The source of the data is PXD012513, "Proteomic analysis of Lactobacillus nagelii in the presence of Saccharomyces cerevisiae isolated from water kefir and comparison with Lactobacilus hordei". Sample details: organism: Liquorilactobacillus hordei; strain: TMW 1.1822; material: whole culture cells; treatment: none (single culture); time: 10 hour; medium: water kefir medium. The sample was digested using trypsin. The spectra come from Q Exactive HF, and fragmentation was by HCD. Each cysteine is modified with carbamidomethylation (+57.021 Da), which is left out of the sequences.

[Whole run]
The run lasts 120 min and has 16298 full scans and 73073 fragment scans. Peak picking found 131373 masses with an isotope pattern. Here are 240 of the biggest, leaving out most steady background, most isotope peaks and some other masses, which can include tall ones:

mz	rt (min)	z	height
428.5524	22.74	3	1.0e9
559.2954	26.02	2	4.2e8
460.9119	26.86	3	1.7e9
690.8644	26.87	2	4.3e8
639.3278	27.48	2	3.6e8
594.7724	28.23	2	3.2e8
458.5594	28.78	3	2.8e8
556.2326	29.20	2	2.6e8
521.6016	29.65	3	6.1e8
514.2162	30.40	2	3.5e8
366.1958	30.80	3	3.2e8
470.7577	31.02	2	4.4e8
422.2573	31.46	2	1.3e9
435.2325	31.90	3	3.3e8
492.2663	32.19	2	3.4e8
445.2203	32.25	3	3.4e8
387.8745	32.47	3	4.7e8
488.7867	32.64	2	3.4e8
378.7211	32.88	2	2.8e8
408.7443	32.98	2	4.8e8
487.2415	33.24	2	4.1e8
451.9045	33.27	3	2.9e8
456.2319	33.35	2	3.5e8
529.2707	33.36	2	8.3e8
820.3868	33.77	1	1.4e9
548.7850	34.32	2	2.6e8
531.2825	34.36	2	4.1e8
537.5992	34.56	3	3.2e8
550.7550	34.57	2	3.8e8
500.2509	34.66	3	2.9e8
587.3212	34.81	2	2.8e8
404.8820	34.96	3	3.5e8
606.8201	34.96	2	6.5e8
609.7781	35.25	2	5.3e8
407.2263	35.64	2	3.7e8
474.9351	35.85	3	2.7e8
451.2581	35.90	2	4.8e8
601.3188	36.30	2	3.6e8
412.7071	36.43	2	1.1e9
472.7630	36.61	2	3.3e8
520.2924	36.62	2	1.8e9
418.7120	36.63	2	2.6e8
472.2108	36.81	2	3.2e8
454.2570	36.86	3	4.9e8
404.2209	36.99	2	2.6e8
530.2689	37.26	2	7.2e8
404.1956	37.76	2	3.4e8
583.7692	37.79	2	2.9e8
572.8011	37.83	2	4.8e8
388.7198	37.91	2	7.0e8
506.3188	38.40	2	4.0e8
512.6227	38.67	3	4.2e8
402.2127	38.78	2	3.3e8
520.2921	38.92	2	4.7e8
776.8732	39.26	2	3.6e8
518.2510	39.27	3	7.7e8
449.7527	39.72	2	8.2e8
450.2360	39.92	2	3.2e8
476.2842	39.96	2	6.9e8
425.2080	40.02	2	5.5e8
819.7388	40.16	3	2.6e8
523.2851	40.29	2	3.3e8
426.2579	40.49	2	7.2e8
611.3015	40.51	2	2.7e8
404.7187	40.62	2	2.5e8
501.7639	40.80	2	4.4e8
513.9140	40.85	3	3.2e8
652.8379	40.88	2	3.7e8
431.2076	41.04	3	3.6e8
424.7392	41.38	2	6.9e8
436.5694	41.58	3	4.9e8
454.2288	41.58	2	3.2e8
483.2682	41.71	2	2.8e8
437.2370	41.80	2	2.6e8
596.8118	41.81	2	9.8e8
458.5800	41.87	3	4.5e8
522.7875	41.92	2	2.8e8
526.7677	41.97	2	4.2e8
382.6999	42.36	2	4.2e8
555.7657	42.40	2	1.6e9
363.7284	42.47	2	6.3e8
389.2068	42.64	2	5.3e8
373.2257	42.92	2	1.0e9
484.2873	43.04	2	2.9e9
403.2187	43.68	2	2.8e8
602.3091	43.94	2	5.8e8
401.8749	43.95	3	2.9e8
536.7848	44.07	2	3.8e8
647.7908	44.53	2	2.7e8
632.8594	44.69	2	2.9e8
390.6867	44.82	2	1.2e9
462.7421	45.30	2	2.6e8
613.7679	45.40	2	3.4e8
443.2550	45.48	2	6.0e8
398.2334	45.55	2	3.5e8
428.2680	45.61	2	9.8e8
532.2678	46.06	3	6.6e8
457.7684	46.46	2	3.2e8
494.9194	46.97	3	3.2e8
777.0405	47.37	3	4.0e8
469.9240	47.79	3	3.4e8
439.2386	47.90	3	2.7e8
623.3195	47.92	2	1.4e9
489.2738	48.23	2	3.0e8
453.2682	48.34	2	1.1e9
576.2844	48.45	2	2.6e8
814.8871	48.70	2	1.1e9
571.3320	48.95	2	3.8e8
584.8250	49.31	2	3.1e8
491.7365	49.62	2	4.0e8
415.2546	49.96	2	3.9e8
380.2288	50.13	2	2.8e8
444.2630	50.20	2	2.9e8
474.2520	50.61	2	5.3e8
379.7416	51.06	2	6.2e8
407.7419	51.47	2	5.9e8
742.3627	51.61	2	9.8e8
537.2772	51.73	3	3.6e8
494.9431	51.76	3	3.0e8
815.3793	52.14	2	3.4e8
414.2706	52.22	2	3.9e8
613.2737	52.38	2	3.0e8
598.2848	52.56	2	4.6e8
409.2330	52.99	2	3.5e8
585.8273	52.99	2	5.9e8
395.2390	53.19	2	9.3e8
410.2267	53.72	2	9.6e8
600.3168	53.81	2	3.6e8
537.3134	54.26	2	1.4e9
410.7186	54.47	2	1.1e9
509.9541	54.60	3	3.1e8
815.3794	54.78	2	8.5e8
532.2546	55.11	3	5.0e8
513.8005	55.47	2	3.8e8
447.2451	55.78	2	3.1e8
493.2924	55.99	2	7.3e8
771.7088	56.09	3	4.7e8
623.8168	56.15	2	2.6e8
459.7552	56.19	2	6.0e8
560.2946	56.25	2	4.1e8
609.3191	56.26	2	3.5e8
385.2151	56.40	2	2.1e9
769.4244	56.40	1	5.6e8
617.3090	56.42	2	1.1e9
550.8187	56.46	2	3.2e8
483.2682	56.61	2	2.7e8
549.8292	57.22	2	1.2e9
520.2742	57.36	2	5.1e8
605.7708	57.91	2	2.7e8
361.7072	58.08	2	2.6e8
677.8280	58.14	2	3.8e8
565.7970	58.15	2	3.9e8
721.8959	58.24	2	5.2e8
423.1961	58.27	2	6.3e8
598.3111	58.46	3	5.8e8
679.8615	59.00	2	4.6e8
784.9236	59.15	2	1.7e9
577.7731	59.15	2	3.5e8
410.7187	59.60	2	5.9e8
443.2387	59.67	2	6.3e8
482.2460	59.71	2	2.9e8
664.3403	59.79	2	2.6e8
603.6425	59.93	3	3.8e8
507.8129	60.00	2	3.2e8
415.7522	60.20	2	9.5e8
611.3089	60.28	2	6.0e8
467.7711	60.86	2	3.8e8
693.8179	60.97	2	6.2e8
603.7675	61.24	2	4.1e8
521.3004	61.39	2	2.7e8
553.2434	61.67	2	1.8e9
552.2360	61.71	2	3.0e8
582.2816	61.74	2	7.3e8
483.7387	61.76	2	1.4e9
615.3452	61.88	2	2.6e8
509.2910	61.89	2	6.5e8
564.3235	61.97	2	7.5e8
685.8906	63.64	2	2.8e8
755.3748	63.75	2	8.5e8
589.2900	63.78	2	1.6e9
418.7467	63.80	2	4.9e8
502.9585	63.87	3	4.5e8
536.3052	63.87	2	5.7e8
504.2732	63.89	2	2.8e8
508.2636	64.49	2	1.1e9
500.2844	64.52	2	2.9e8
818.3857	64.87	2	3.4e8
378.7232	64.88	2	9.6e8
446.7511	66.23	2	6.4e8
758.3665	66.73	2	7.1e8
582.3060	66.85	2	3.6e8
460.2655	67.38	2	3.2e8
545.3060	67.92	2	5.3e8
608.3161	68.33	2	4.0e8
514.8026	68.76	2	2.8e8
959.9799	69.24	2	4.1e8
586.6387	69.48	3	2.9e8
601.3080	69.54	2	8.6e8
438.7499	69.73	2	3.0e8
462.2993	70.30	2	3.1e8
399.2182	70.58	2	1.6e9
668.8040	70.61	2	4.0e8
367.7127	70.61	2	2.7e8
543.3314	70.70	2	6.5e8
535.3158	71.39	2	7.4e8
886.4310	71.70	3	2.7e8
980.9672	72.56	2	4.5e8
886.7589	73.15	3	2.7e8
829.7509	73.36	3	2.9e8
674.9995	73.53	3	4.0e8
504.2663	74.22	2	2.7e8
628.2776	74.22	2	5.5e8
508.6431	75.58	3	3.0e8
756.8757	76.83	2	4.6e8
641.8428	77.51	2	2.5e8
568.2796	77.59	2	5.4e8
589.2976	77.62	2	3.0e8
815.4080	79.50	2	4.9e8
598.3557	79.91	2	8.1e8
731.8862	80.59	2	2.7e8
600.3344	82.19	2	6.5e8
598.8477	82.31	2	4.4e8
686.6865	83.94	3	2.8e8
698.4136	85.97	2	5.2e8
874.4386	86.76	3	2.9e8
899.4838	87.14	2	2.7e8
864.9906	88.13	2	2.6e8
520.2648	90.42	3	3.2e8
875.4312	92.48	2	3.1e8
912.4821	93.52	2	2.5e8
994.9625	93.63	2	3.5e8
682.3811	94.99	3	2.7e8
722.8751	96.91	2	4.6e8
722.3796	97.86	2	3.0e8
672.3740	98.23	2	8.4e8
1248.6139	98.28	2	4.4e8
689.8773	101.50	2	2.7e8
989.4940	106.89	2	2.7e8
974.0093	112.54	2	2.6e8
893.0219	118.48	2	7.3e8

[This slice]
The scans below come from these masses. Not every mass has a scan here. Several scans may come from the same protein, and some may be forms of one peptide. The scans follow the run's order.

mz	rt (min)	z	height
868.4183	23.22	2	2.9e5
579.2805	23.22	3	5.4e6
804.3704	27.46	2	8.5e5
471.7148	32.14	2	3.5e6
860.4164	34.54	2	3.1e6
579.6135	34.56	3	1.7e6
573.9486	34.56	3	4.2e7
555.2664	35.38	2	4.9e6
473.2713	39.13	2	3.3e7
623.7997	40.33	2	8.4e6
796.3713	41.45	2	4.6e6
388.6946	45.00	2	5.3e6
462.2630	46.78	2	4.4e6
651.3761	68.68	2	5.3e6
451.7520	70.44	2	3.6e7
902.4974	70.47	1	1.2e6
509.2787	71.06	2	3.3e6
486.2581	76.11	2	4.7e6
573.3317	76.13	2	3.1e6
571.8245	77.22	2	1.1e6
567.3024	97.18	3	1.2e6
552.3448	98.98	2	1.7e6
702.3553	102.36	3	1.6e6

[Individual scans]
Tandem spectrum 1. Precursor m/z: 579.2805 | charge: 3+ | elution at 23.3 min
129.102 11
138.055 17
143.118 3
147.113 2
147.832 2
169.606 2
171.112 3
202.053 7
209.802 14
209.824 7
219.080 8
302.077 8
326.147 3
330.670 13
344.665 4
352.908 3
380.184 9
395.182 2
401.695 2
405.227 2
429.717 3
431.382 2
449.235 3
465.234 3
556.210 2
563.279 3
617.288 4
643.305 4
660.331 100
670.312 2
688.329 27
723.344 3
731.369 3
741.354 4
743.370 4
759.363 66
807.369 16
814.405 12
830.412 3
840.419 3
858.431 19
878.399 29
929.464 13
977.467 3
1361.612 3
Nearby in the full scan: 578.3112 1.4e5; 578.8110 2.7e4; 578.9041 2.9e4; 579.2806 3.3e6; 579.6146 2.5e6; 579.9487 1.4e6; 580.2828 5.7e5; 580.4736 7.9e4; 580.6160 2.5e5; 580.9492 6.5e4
Peak assignments: 129.10 is y1-H2O, 143.12 is AV-CO internal, 147.11 is y1, 171.11 is AV internal, 219.08 is AM[Oxidation] internal, 326.15 is PNN internal, 330.67 is y6²⁺, 344.67 is b8²⁺, 380.18 is b9²⁺, 395.18 is y7-H2O²⁺, 429.72 is b10²⁺, 449.24 is y4, 465.23 is b11²⁺, 563.28 is y5, 617.29 is b7, 643.31 is y6-NH3, 660.33 is y6, 670.31 is b8-H2O, 688.33 is b8, 731.37 is a9, 741.35 is b9-H2O, 743.37 is y7-CH4SO, 759.36 is b9, 807.37 is y7, 814.41 is y8-CH4SO, 840.42 is b10-H2O, 858.43 is b10, 878.40 is y8, 929.46 is b11, 977.47 is y9
Peptide matches:
#1 KSDGTAGAAVAM[Oxidation]PNNSTK, probability 0.99
From: Amino acid ABC transporter substrate-binding protein (BSQ49_12135, A0A3Q8CZK2, Liquorilactobacillus hordei)

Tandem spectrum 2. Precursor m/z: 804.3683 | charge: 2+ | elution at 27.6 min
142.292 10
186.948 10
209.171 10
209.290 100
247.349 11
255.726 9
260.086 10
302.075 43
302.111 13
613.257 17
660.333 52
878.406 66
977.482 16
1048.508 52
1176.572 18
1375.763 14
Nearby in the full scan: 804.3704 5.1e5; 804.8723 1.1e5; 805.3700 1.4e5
Relative to scan 1, this peptide measures about 128.10 Da lighter. Recurring here: that scan's y6, y8 and y9.
Peak assignments: 260.09 is b3, 613.26 is b8-H2O, 660.33 is y6, 878.41 is y8, 977.48 is y9, 1048.51 is y10, 1176.57 is y12
Peptide matches:
#1 SDGTAGAAVAM[Oxidation]PNNSTK, probability 0.90
From: Amino acid ABC transporter substrate-binding protein (BSQ49_12135, A0A3Q8CZK2, Liquorilactobacillus hordei)

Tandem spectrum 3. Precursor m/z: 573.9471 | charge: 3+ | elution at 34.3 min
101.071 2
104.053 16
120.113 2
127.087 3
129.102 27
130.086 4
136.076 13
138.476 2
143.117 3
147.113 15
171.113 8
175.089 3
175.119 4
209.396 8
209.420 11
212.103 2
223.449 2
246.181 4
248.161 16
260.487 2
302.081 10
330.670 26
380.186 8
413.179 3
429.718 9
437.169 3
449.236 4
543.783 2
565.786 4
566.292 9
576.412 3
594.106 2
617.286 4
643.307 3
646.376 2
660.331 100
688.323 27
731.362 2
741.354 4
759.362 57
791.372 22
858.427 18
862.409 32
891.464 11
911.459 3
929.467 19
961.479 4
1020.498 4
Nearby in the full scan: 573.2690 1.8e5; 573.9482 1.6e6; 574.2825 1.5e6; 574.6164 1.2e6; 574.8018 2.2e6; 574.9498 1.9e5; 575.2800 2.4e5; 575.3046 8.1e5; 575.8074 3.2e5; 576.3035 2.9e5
Compared with scan 1, the neutral mass is about 16.00 Da lighter. Recurring here: scan 1's b9²⁺, b10, b10²⁺, b11, y1, y4, y6 and y6²⁺. Moved by the same mass: scan 1's y7 to 791.37, y8 to 862.41, y9 to 961.48.
Peak assignments: 104.05 is imm. M, 129.10 is y1-H2O, 130.09 is y1-NH3, 143.12 is AV-CO internal, 147.11 is y1, 171.11 is AV internal, 212.10 is PN internal, 248.16 is y2, 330.67 is y6²⁺, 380.19 is b9²⁺, 413.18 is PNNS internal, 429.72 is b10²⁺, 449.24 is y4, 617.29 is b7, 643.31 is y6-NH3, 660.33 is y6, 688.32 is b8, 741.35 is b9-H2O, 759.36 is b9, 791.37 is y7, 858.43 is b10, 862.41 is y8, 911.46 is b11-H2O, 929.47 is b11, 961.48 is y9
Peptide matches:
#1 KSDGTAGAAVAMPNNSTK, probability 0.99
From: Amino acid ABC transporter substrate-binding protein (BSQ49_12135, A0A3Q8CZK2, Liquorilactobacillus hordei)

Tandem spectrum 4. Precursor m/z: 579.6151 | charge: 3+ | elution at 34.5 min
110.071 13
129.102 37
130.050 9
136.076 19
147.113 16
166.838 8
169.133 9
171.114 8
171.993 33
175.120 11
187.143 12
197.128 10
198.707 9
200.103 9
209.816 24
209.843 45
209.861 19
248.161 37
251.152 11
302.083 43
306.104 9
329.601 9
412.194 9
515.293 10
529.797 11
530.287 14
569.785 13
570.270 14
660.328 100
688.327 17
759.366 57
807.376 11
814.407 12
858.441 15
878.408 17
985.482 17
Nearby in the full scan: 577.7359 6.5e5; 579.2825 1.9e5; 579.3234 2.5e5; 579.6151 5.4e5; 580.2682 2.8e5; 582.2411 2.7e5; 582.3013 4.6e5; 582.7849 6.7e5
Peak assignments: 129.10 is y1-H2O, 147.11 is y1, 200.10 is AGA internal, 248.16 is y2, 660.33 is y6, 688.33 is b8, 759.37 is b9, 807.38 is y7, 814.41 is y8-CH4SO, 858.44 is b10, 878.41 is y8
Peptide matches:
#1 KSDGTAGAAVAM[Oxidation]PNNSTK via the M+1 peak, probability 0.90
From: Amino acid ABC transporter substrate-binding protein (BSQ49_12135, A0A3Q8CZK2, Liquorilactobacillus hordei)

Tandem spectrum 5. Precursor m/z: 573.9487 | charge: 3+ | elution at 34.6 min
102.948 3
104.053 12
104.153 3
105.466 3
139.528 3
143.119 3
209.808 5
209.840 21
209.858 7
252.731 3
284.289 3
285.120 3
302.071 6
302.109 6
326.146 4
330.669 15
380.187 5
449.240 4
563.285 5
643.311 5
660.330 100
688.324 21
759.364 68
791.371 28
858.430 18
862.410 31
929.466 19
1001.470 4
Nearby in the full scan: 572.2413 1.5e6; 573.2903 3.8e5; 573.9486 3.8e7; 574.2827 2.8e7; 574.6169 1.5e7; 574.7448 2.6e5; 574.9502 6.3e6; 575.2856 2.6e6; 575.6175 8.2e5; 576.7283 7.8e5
Same precursor as scan 3 and at about the same time. The peaks in common include that scan's b9²⁺, b10, b11, y4, y6, y6²⁺, y7 and y8.
Peak assignments: 104.05 is imm. M, 326.15 is PNN internal, 330.67 is y6²⁺, 380.19 is b9²⁺, 449.24 is y4, 563.29 is y5, 643.31 is y6-NH3, 660.33 is y6, 688.32 is b8, 759.36 is b9, 791.37 is y7, 858.43 is b10, 862.41 is y8, 929.47 is b11
Peptide matches:
#1 KSDGTAGAAVAMPNNSTK, probability 0.90
From: Amino acid ABC transporter substrate-binding protein (BSQ49_12135, A0A3Q8CZK2, Liquorilactobacillus hordei)

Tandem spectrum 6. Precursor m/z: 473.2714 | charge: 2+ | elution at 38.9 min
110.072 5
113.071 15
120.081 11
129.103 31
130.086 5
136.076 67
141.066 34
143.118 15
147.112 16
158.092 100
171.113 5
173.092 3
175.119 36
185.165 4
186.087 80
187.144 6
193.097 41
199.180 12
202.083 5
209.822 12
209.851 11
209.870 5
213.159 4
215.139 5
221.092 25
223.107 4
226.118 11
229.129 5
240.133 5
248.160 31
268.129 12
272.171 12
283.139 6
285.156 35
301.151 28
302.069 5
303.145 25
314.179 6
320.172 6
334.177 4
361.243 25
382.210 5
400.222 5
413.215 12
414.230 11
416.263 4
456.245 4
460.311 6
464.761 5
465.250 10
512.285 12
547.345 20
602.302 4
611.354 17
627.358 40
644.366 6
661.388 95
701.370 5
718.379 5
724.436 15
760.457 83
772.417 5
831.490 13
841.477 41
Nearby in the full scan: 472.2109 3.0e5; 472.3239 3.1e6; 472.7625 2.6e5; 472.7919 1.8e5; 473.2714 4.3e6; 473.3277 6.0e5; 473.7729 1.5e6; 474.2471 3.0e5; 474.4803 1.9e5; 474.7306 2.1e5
Peak assignments: 129.10 is y1-H2O, 130.09 is y1-NH3, 143.12 is AV-CO internal, 147.11 is y1, 158.09 is a2, 171.11 is AV internal, 185.17 is VI-CO internal, 186.09 is b2, 187.14 is IT-CO internal, 202.08 is NS internal, 213.16 is VI internal, 215.14 is IT internal, 248.16 is y2, 268.13 is b3-NH3, 283.14 is VNS-H2O internal, 285.16 is b3, 301.15 is VNS internal, 361.24 is y3, 400.22 is VNSV internal, 460.31 is y4, 464.76 is parent-NH3²⁺, 547.35 is y5, 644.37 is y6-NH3, 661.39 is y6, 760.46 is y7, 831.49 is y8
Peptide matches:
#1 NAVNSVITK, probability 0.99
From: Amino acid ABC transporter substrate-binding protein (BSQ49_12135, A0A3Q8CZK2, Liquorilactobacillus hordei)
Another precursor seems to contribute: GYLVVHEK (2+), giving 221.09 is b2, 334.18 is b3, 413.22 is y3, 512.29 is y4, 611.35 is y5, 724.44 is y6

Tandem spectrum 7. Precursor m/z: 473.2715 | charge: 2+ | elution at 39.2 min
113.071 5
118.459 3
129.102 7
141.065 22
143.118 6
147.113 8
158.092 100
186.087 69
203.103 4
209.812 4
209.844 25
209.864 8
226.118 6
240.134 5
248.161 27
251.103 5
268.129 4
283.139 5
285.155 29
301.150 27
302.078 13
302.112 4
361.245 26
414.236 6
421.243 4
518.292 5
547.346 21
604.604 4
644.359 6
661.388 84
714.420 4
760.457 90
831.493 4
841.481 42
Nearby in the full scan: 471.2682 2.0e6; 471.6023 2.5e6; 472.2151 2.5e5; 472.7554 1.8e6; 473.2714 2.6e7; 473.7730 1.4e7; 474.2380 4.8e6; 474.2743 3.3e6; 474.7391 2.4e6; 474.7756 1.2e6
The same precursor as scan 6 and at about the same time. The peaks in common include scan 6's b3, y1, y2, y3, y5, y6, y7 and y8.
Peak assignments: 129.10 is y1-H2O, 147.11 is y1, 158.09 is a2, 186.09 is b2, 248.16 is y2, 268.13 is b3-NH3, 283.14 is VNS-H2O internal, 285.16 is b3, 301.15 is VNS internal, 361.25 is y3, 414.24 is NSVI internal, 547.35 is y5, 644.36 is y6-NH3, 661.39 is y6, 760.46 is y7, 831.49 is y8
Peptide matches:
#1 NAVNSVITK, probability 0.99
From: Amino acid ABC transporter substrate-binding protein (BSQ49_12135, A0A3Q8CZK2, Liquorilactobacillus hordei)

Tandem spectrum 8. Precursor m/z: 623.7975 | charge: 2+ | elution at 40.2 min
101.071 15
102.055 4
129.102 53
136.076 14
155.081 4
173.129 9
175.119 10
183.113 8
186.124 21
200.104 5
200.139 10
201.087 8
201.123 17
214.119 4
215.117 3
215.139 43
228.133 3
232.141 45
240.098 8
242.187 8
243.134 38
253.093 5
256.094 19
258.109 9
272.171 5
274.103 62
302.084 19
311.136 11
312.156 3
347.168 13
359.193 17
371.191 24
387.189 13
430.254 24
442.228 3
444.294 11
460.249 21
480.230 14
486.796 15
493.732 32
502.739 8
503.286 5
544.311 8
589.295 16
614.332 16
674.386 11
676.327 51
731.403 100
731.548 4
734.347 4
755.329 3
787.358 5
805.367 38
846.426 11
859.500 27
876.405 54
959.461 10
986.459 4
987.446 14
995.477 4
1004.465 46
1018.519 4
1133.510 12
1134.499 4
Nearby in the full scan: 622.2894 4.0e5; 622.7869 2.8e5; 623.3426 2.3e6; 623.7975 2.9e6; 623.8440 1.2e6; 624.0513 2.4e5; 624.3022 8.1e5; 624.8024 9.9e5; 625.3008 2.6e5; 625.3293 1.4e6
Peak assignments: 101.07 is imm. Q, 102.06 is imm. E, 175.12 is y1, 200.10 is QA internal, 201.09 is AE internal, 215.12 is y2-NH3, 215.14 is a2, 232.14 is y2, 240.10 is EQ-H2O internal, 243.13 is b2, 258.11 is EQ internal, 347.17 is y3, 371.19 is b3, 442.23 is b4, 460.25 is y4, 493.73 is y9-H2O²⁺, 502.74 is y9²⁺, 589.30 is y5, 676.33 is y6, 787.36 is b7, 805.37 is y7, 876.41 is y8, 986.46 is y9-H2O, 987.45 is y9-NH3, 1004.47 is y9, 1133.51 is y10
Peptide matches:
#1 IEQAESELDGR, probability 0.99
From: Uncharacterized protein (BSQ49_08510, A0A3S6QQC6, Liquorilactobacillus hordei)

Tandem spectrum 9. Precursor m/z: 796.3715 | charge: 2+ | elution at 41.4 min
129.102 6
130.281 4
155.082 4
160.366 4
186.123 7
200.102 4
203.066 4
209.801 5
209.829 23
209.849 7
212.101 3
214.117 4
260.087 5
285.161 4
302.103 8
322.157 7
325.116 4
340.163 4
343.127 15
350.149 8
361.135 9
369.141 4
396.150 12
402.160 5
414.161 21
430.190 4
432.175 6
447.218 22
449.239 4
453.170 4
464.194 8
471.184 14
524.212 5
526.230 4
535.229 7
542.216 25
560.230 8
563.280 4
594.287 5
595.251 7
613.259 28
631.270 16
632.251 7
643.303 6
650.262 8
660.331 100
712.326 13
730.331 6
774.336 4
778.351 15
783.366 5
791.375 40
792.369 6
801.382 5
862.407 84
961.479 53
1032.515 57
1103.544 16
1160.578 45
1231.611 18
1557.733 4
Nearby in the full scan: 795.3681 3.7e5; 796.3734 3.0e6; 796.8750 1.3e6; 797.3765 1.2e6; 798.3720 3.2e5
Against scan 2, this peptide measures about 15.99 Da lighter. Shared peaks include scan 2's b3 and y6. Moved by the same mass: scan 2's y8 to 862.41, y9 to 961.48, y10 to 1032.52, y12 to 1160.58.
Peak assignments: 129.10 is y1-H2O, 200.10 is AGA internal, 203.07 is b2, 212.10 is PN internal, 260.09 is b3, 343.13 is b4-H2O, 361.14 is b4, 414.16 is b5-H2O, 432.18 is b5, 449.24 is y4, 471.18 is b6-H2O, 542.22 is b7-H2O, 560.23 is b7, 563.28 is y5, 613.26 is b8-H2O, 631.27 is b8, 643.30 is y6-NH3, 660.33 is y6, 712.33 is b9-H2O, 730.33 is b9, 774.34 is y7-NH3, 783.37 is b10-H2O, 791.38 is y7, 801.38 is b10, 862.41 is y8, 961.48 is y9, 1032.52 is y10, 1103.54 is y11, 1160.58 is y12, 1231.61 is y13
Peptide matches:
#1 SDGTAGAAVAMPNNSTK, probability 0.99
From: Amino acid ABC transporter substrate-binding protein (BSQ49_12135, A0A3Q8CZK2, Liquorilactobacillus hordei)

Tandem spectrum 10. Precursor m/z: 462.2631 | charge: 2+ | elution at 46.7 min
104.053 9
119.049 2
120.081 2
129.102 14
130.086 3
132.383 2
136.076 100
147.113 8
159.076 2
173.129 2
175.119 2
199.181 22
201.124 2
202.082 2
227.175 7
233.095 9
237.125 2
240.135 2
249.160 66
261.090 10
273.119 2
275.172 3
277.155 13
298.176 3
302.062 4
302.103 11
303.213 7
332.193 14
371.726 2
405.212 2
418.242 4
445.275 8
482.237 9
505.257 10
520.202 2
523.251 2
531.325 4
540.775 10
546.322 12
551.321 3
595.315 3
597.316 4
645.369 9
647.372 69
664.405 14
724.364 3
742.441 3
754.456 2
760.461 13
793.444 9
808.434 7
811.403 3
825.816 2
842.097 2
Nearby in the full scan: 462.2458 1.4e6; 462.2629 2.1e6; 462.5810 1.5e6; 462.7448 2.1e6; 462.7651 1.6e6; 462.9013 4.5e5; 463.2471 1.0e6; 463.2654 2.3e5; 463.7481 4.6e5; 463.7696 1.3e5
Peak assignments: 129.10 is y1-H2O, 130.09 is y1-NH3, 136.08 is imm. Y, 147.11 is y1, 249.16 is a2, 275.17 is y2, 277.16 is b2, 332.19 is y3, 371.73 is y7-H2O²⁺, 445.28 is y4, 546.32 is y5, 647.37 is y6, 742.44 is y7-H2O, 760.46 is y7
Peptide matches:
#1 YLTTLGQK, probability 0.99
From: Riboflavin biosynthesis protein (BSQ49_06670, A0A3Q8CYM8, Liquorilactobacillus hordei)

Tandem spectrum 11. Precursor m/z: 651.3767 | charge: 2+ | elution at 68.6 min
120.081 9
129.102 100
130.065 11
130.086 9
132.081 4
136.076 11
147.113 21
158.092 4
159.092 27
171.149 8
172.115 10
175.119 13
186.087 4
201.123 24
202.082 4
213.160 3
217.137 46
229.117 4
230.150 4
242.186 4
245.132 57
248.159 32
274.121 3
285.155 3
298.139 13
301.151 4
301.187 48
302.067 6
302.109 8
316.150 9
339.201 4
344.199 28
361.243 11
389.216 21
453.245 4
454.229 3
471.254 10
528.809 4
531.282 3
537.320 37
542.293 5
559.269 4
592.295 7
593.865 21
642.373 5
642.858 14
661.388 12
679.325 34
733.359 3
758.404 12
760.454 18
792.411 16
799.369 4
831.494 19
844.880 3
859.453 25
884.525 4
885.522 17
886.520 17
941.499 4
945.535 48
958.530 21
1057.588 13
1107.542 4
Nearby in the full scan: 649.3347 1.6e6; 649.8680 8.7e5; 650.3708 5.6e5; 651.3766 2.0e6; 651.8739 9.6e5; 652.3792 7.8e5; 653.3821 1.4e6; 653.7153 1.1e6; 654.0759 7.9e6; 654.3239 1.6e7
Against scan 7, this peptide measures about 356.21 Da heavier. The peaks in common include scan 7's y1, y2, y3, y6, y7 and y8. Shifted by that mass: scan 7's b2 to 542.29 (b5 here).
Peak assignments: 129.10 is y1-H2O, 130.09 is y1-NH3, 147.11 is y1, 201.12 is a2, 229.12 is b2, 230.15 is y2-H2O, 248.16 is y2, 285.16 is NAV internal, 301.15 is VNS internal, 339.20 is b3-H2O, 361.24 is y3, 453.25 is b4-H2O, 454.23 is b4-NH3, 471.25 is b4, 528.81 is y10-NH3²⁺, 537.32 is y10²⁺, 542.29 is b5, 593.87 is y11²⁺, 642.37 is parent-H2O²⁺, 642.86 is parent-NH3²⁺, 661.39 is y6, 760.45 is y7, 831.49 is y8, 941.50 is b9, 945.54 is y9
Peptide matches:
#1 DLKNAVNSVITK, probability 0.99
From: Amino acid ABC transporter substrate-binding protein (BSQ49_12135, A0A3Q8CZK2, Liquorilactobacillus hordei)
Another precursor seems to contribute: MLVVTTENIPGK (2+), giving 245.13 is b2, 301.19 is y3, 344.20 is b3, 758.40 is y7, 859.45 is y8, 1057.59 is y10

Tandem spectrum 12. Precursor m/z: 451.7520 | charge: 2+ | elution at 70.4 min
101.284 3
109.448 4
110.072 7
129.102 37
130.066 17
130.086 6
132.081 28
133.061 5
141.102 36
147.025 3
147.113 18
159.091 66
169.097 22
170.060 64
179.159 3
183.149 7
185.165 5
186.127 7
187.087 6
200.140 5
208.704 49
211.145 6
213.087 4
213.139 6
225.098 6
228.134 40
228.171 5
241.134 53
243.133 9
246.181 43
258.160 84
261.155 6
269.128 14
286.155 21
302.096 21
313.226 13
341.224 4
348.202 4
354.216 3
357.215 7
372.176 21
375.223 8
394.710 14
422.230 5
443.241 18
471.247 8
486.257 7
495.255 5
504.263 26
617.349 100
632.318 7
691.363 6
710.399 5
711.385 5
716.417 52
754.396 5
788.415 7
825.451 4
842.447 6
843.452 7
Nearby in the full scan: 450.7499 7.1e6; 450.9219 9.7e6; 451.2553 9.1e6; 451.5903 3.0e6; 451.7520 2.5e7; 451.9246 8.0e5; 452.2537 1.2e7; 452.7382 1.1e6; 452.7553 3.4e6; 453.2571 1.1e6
Peak assignments: 129.10 is y1-H2O, 130.09 is y1-NH3, 147.11 is y1, 159.09 is imm. W, 228.17 is y2-H2O, 243.13 is LE internal, 246.18 is y2, 258.16 is a2, 286.16 is b2, 357.22 is y3-H2O, 372.18 is LEE internal, 375.22 is y3, 443.24 is parent-NH3²⁺, 471.25 is VLEE internal, 486.26 is y4-H2O, 504.26 is y4, 617.35 is y5, 716.42 is y6
Peptide matches:
#1 WVLEEVK, probability 0.99
From: Amino acid ABC transporter substrate-binding protein (BSQ49_12135, A0A3Q8CZK2, Liquorilactobacillus hordei)

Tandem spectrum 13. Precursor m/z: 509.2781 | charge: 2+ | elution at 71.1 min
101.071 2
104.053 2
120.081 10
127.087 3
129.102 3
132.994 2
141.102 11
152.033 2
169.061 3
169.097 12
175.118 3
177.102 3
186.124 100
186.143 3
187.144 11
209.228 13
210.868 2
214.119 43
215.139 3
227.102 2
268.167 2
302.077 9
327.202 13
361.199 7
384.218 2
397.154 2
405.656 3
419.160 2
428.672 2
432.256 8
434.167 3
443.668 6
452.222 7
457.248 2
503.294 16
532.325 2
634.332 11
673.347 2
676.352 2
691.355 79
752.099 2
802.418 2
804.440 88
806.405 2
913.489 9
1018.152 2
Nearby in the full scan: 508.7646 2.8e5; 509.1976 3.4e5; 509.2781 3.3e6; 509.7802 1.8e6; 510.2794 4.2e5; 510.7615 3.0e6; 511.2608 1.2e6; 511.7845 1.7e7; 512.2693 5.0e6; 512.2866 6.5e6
Peak assignments: 104.05 is imm. M, 175.12 is y1, 186.12 is a2, 214.12 is b2, 327.20 is b3, 384.22 is b4, 432.26 is y4, 503.29 is y5, 634.33 is y6, 691.36 is y7, 804.44 is y8
Peptide matches:
#1 NVLGMASIGR, probability 0.99
From: Riboflavin biosynthesis protein (BSQ49_06670, A0A3Q8CYM8, Liquorilactobacillus hordei)

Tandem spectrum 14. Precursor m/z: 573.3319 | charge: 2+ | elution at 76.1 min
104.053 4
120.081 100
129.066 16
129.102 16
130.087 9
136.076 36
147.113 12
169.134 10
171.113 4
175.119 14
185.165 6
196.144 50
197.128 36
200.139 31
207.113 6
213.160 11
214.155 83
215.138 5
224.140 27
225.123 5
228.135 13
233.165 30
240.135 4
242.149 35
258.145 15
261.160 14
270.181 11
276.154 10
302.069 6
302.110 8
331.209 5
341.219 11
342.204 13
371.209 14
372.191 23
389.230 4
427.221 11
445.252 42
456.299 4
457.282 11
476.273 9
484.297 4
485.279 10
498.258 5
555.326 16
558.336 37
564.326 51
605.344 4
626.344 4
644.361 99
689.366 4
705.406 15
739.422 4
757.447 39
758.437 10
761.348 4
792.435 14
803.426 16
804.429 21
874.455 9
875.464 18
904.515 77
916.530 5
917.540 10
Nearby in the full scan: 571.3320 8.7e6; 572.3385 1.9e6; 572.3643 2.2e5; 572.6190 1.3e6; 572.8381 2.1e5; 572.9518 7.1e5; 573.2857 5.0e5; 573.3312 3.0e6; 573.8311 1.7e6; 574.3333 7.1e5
Peak assignments: 120.08 is imm. F, 129.10 is y1-H2O, 130.09 is y1-NH3, 147.11 is y1, 214.16 is a2, 224.14 is b2-H2O, 225.12 is b2-NH3, 233.17 is IF-CO internal, 242.15 is b2, 258.15 is y2-H2O, 261.16 is IF internal, 276.15 is y2, 371.21 is b3-H2O, 372.19 is b3-NH3, 427.22 is PSIE internal, 476.27 is y4, 484.30 is b4-H2O, 485.28 is b4-NH3, 555.33 is b5-H2O, 564.33 is parent-H2O²⁺, 626.34 is y6-H2O, 644.36 is y6, 739.42 is b7-H2O, 757.45 is y7, 904.52 is y8
Peptide matches:
#1 QIFIAPSIEK, probability 0.99
From: MacB-like periplasmic core domain-containing protein (BSQ49_04765, A0A3Q8CBY0, Liquorilactobacillus hordei)

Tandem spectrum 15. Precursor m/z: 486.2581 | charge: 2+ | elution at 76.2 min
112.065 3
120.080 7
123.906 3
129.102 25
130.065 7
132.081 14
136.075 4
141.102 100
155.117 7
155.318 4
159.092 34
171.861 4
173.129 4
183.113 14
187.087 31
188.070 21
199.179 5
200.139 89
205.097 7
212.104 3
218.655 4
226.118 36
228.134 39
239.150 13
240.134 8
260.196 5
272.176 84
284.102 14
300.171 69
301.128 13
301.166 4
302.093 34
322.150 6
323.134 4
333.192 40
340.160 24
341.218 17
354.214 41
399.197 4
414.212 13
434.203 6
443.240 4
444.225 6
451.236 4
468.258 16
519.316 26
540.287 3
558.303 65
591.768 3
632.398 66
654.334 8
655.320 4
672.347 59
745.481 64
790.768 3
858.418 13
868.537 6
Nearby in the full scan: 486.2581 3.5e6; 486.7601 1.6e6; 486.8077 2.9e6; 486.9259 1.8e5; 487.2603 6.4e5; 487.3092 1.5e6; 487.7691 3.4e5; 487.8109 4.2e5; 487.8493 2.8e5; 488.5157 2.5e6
Peak assignments: 159.09 is imm. W, 187.09 is y1-H2O, 205.10 is y1, 272.18 is a2, 300.17 is b2, 333.19 is y2, 340.16 is NPQ internal, 354.21 is PQK internal, 414.21 is b3, 443.24 is y3-H2O, 444.23 is y3-NH3, 468.26 is NPQK internal, 558.30 is y4, 655.32 is y5-NH3, 672.35 is y5, 858.42 is y6
Peptide matches:
#1 LWNPQKW, probability 0.99
From: Uncharacterized protein (BSQ49_08510, A0A3S6QQC6, Liquorilactobacillus hordei)
Another precursor seems to contribute: NLIISTALK (2+), giving 228.13 is b2, 260.20 is y2, 341.22 is b3, 519.32 is y5, 632.40 is y6, 745.48 is y7

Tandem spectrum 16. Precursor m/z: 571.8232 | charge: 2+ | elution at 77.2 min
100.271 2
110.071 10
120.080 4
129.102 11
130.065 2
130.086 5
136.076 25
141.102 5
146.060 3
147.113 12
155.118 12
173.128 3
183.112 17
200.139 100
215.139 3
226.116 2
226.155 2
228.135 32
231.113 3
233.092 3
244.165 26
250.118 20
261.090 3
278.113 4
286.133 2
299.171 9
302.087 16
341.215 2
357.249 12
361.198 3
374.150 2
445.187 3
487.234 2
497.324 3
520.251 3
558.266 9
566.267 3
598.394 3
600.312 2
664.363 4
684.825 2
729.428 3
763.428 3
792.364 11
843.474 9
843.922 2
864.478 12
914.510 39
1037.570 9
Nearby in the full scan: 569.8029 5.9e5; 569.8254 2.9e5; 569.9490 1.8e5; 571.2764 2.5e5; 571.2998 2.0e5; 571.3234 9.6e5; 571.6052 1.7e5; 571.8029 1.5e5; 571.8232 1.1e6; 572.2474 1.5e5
Peak assignments: 129.10 is y1-H2O, 130.09 is y1-NH3, 147.11 is y1, 200.14 is a2, 226.16 is y2-H2O, 228.14 is b2, 244.17 is y2, 299.17 is b3, 357.25 is y3, 374.15 is NMQ internal, 445.19 is ANMQ internal, 487.23 is NMQI internal, 598.39 is y5, 729.43 is y6, 843.47 is y7, 914.51 is y8
Peptide matches:
#1 NIANMQILPK via the M+1 peak, probability 0.99
From: Riboflavin biosynthesis protein (BSQ49_06670, A0A3Q8CYM8, Liquorilactobacillus hordei)

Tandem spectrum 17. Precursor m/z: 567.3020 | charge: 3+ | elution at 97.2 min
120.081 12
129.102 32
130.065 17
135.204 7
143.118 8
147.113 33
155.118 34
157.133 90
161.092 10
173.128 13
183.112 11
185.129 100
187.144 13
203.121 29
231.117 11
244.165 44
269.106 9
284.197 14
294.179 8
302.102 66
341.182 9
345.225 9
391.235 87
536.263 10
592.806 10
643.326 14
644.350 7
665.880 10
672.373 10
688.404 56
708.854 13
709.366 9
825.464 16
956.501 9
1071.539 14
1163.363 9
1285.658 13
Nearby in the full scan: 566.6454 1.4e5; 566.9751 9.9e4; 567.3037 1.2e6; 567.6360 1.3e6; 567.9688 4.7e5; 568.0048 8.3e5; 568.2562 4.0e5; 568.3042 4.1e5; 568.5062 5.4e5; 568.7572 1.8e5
Peak assignments: 120.08 is imm. F, 129.10 is y1-H2O, 147.11 is y1, 157.13 is a2, 185.13 is b2, 203.12 is VM-CO internal, 231.12 is VM internal, 269.11 is MH internal, 284.20 is b3, 294.18 is y2, 391.24 is y3, 536.26 is y9²⁺, 592.81 is y10²⁺, 643.33 is y11²⁺, 688.40 is y6, 708.85 is y12²⁺, 825.46 is y7, 956.50 is y8, 1071.54 is y9, 1285.66 is y11
Peptide matches:
#1 LAVMTLDMHPSIPFK, probability 0.99
From: Riboflavin biosynthesis protein (BSQ49_06670, A0A3Q8CYM8, Liquorilactobacillus hordei)

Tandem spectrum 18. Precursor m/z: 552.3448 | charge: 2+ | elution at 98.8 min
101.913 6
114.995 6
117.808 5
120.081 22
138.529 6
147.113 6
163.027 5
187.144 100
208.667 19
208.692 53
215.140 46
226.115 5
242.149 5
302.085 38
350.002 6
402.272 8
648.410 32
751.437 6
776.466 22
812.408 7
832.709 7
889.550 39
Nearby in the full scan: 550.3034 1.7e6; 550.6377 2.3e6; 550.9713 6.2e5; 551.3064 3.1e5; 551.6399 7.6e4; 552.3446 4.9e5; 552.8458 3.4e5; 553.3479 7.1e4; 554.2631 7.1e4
Peak assignments: 120.08 is imm. F, 147.11 is y1, 187.14 is a2, 215.14 is b2, 776.47 is y7, 889.55 is y8
Peptide matches:
#1 ITLKSLFPGK, probability 0.65
From: AP-2 complex subunit mu (APM4, Q99186, Saccharomyces cerevisiae), if the peptide is right

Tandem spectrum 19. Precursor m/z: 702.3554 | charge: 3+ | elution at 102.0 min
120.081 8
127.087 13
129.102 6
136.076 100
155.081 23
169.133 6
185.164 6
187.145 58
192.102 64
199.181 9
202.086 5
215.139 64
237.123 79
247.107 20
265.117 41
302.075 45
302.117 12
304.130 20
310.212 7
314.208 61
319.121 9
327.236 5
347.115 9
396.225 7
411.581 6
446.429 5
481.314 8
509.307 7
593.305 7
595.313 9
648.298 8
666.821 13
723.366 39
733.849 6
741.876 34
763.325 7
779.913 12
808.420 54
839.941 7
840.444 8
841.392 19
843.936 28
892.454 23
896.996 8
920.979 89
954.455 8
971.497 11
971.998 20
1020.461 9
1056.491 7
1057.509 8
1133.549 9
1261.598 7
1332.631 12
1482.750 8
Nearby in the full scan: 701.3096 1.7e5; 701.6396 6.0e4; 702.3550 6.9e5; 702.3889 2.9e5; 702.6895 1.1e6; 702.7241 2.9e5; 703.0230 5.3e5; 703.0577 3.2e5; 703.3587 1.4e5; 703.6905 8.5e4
Peak assignments: 127.09 is GP-CO internal, 136.08 is imm. Y, 155.08 is GP internal, 237.12 is a2, 247.11 is b2-H2O, 265.12 is b2, 304.13 is b3-H2O, 595.31 is y16³⁺, 648.30 is y5, 666.82 is y11²⁺, 723.37 is y12²⁺, 763.33 is y6, 779.91 is y13²⁺, 808.42 is y14²⁺, 843.94 is y15²⁺, 892.45 is y16²⁺, 920.98 is y17²⁺, 971.50 is y18²⁺, 972.00 is y18²⁺+i, 1020.46 is y8, 1133.55 is y9, 1261.60 is y10, 1332.63 is y11
Peptide matches:
#1 YTGPAGLIAQLEKDEENTR, probability 0.99
From: Riboflavin biosynthesis protein (BSQ49_06670, A0A3Q8CYM8, Liquorilactobacillus hordei)

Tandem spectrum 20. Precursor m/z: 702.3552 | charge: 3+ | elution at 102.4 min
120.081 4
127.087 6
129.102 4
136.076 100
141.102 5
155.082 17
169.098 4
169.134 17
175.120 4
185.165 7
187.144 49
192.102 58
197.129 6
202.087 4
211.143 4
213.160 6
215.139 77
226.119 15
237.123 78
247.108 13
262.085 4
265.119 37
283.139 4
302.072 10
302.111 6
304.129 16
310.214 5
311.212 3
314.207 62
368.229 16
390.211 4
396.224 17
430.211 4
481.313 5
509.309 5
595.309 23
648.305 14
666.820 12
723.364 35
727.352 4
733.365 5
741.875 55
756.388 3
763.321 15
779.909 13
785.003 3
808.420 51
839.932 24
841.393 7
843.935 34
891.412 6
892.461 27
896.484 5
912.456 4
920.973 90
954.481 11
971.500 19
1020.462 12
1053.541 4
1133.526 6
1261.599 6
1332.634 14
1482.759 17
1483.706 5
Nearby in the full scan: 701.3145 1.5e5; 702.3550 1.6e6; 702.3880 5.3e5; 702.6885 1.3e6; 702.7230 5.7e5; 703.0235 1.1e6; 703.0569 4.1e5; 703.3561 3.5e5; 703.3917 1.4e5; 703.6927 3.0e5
Same precursor as scan 19 and at about the same time. Recurring here: scan 19's y12²⁺, y13²⁺, y14²⁺, y15²⁺, y16²⁺, y16³⁺, y17²⁺ and y18²⁺.
Peak assignments: 127.09 is GP-CO internal, 136.08 is imm. Y, 141.10 is PA-CO internal, 155.08 is GP internal, 169.10 is PA internal, 175.12 is y1, 226.12 is GPA internal, 237.12 is a2, 247.11 is b2-H2O, 265.12 is b2, 283.14 is GPAG internal, 304.13 is b3-H2O, 390.21 is y3, 595.31 is y16³⁺, 648.31 is y5, 666.82 is y11²⁺, 723.36 is y12²⁺, 763.32 is y6, 779.91 is y13²⁺, 808.42 is y14²⁺, 843.94 is y15²⁺, 891.41 is y7, 892.46 is y16²⁺, 912.46 is y17-NH3²⁺, 920.97 is y17²⁺, 971.50 is y18²⁺, 1020.46 is y8, 1133.53 is y9, 1261.60 is y10, 1332.63 is y11
Peptide matches:
#1 YTGPAGLIAQLEKDEENTR, probability 0.99
From: Riboflavin biosynthesis protein (BSQ49_06670, A0A3Q8CYM8, Liquorilactobacillus hordei)

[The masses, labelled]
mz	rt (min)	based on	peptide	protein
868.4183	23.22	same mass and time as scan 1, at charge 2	KSDGTAGAAVAM[Oxidation]PNNSTK	Amino acid ABC transporter substrate-binding protein (A0A3Q8CZK2)
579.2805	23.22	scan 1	KSDGTAGAAVAM[Oxidation]PNNSTK	Amino acid ABC transporter substrate-binding protein (A0A3Q8CZK2)
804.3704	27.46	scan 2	SDGTAGAAVAM[Oxidation]PNNSTK	Amino acid ABC transporter substrate-binding protein (A0A3Q8CZK2)
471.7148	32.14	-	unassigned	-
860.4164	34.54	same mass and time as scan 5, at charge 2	KSDGTAGAAVAMPNNSTK	Amino acid ABC transporter substrate-binding protein (A0A3Q8CZK2)
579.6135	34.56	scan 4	KSDGTAGAAVAM[Oxidation]PNNSTK via the M+1 peak	Amino acid ABC transporter substrate-binding protein (A0A3Q8CZK2)
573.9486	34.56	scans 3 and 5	KSDGTAGAAVAMPNNSTK	Amino acid ABC transporter substrate-binding protein (A0A3Q8CZK2)
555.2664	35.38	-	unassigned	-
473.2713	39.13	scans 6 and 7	NAVNSVITK	Amino acid ABC transporter substrate-binding protein (A0A3Q8CZK2)
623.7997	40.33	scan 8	IEQAESELDGR	Uncharacterized protein (A0A3S6QQC6)
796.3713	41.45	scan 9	SDGTAGAAVAMPNNSTK	Amino acid ABC transporter substrate-binding protein (A0A3Q8CZK2)
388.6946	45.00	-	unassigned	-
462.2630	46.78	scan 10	YLTTLGQK	Riboflavin biosynthesis protein (A0A3Q8CYM8)
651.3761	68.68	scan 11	DLKNAVNSVITK	Amino acid ABC transporter substrate-binding protein (A0A3Q8CZK2)
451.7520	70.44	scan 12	WVLEEVK	Amino acid ABC transporter substrate-binding protein (A0A3Q8CZK2)
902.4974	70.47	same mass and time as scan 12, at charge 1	WVLEEVK	Amino acid ABC transporter substrate-binding protein (A0A3Q8CZK2)
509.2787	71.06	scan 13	NVLGMASIGR	Riboflavin biosynthesis protein (A0A3Q8CYM8)
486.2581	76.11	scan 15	LWNPQKW	Uncharacterized protein (A0A3S6QQC6)
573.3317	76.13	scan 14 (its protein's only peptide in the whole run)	QIFIAPSIEK	MacB-like periplasmic core domain-containing protein (A0A3Q8CBY0) (rests on one peptide)
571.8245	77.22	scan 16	NIANMQILPK via the M+1 peak	Riboflavin biosynthesis protein (A0A3Q8CYM8)
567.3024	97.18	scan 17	LAVMTLDMHPSIPFK	Riboflavin biosynthesis protein (A0A3Q8CYM8)
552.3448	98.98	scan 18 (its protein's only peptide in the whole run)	ITLKSLFPGK (uncertain)	APM4, if the peptide is right (rests on one peptide)
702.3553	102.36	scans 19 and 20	YTGPAGLIAQLEKDEENTR	Riboflavin biosynthesis protein (A0A3Q8CYM8)

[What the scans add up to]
- Scans 1, 2, 3, 4, 5, 6, 7, 9, 11 and 12: 5 peptides of Amino acid ABC transporter substrate-binding protein (BSQ49_12135, A0A3Q8CZK2, Liquorilactobacillus hordei). These scans cover residues 223-252 and 260-266 of its 272 residues.
- Scans 8 and 15: 2 peptides of Uncharacterized protein (BSQ49_08510, A0A3S6QQC6, Liquorilactobacillus hordei). These scans cover residues 43-60 of its 60 residues.
- Scans 10, 13, 16, 17, 19 and 20: 5 peptides of Riboflavin biosynthesis protein (BSQ49_06670, A0A3Q8CYM8, Liquorilactobacillus hordei). These scans cover residues 52-66, 75-82, 136-145, 238-247 and 289-307 of its 314 residues.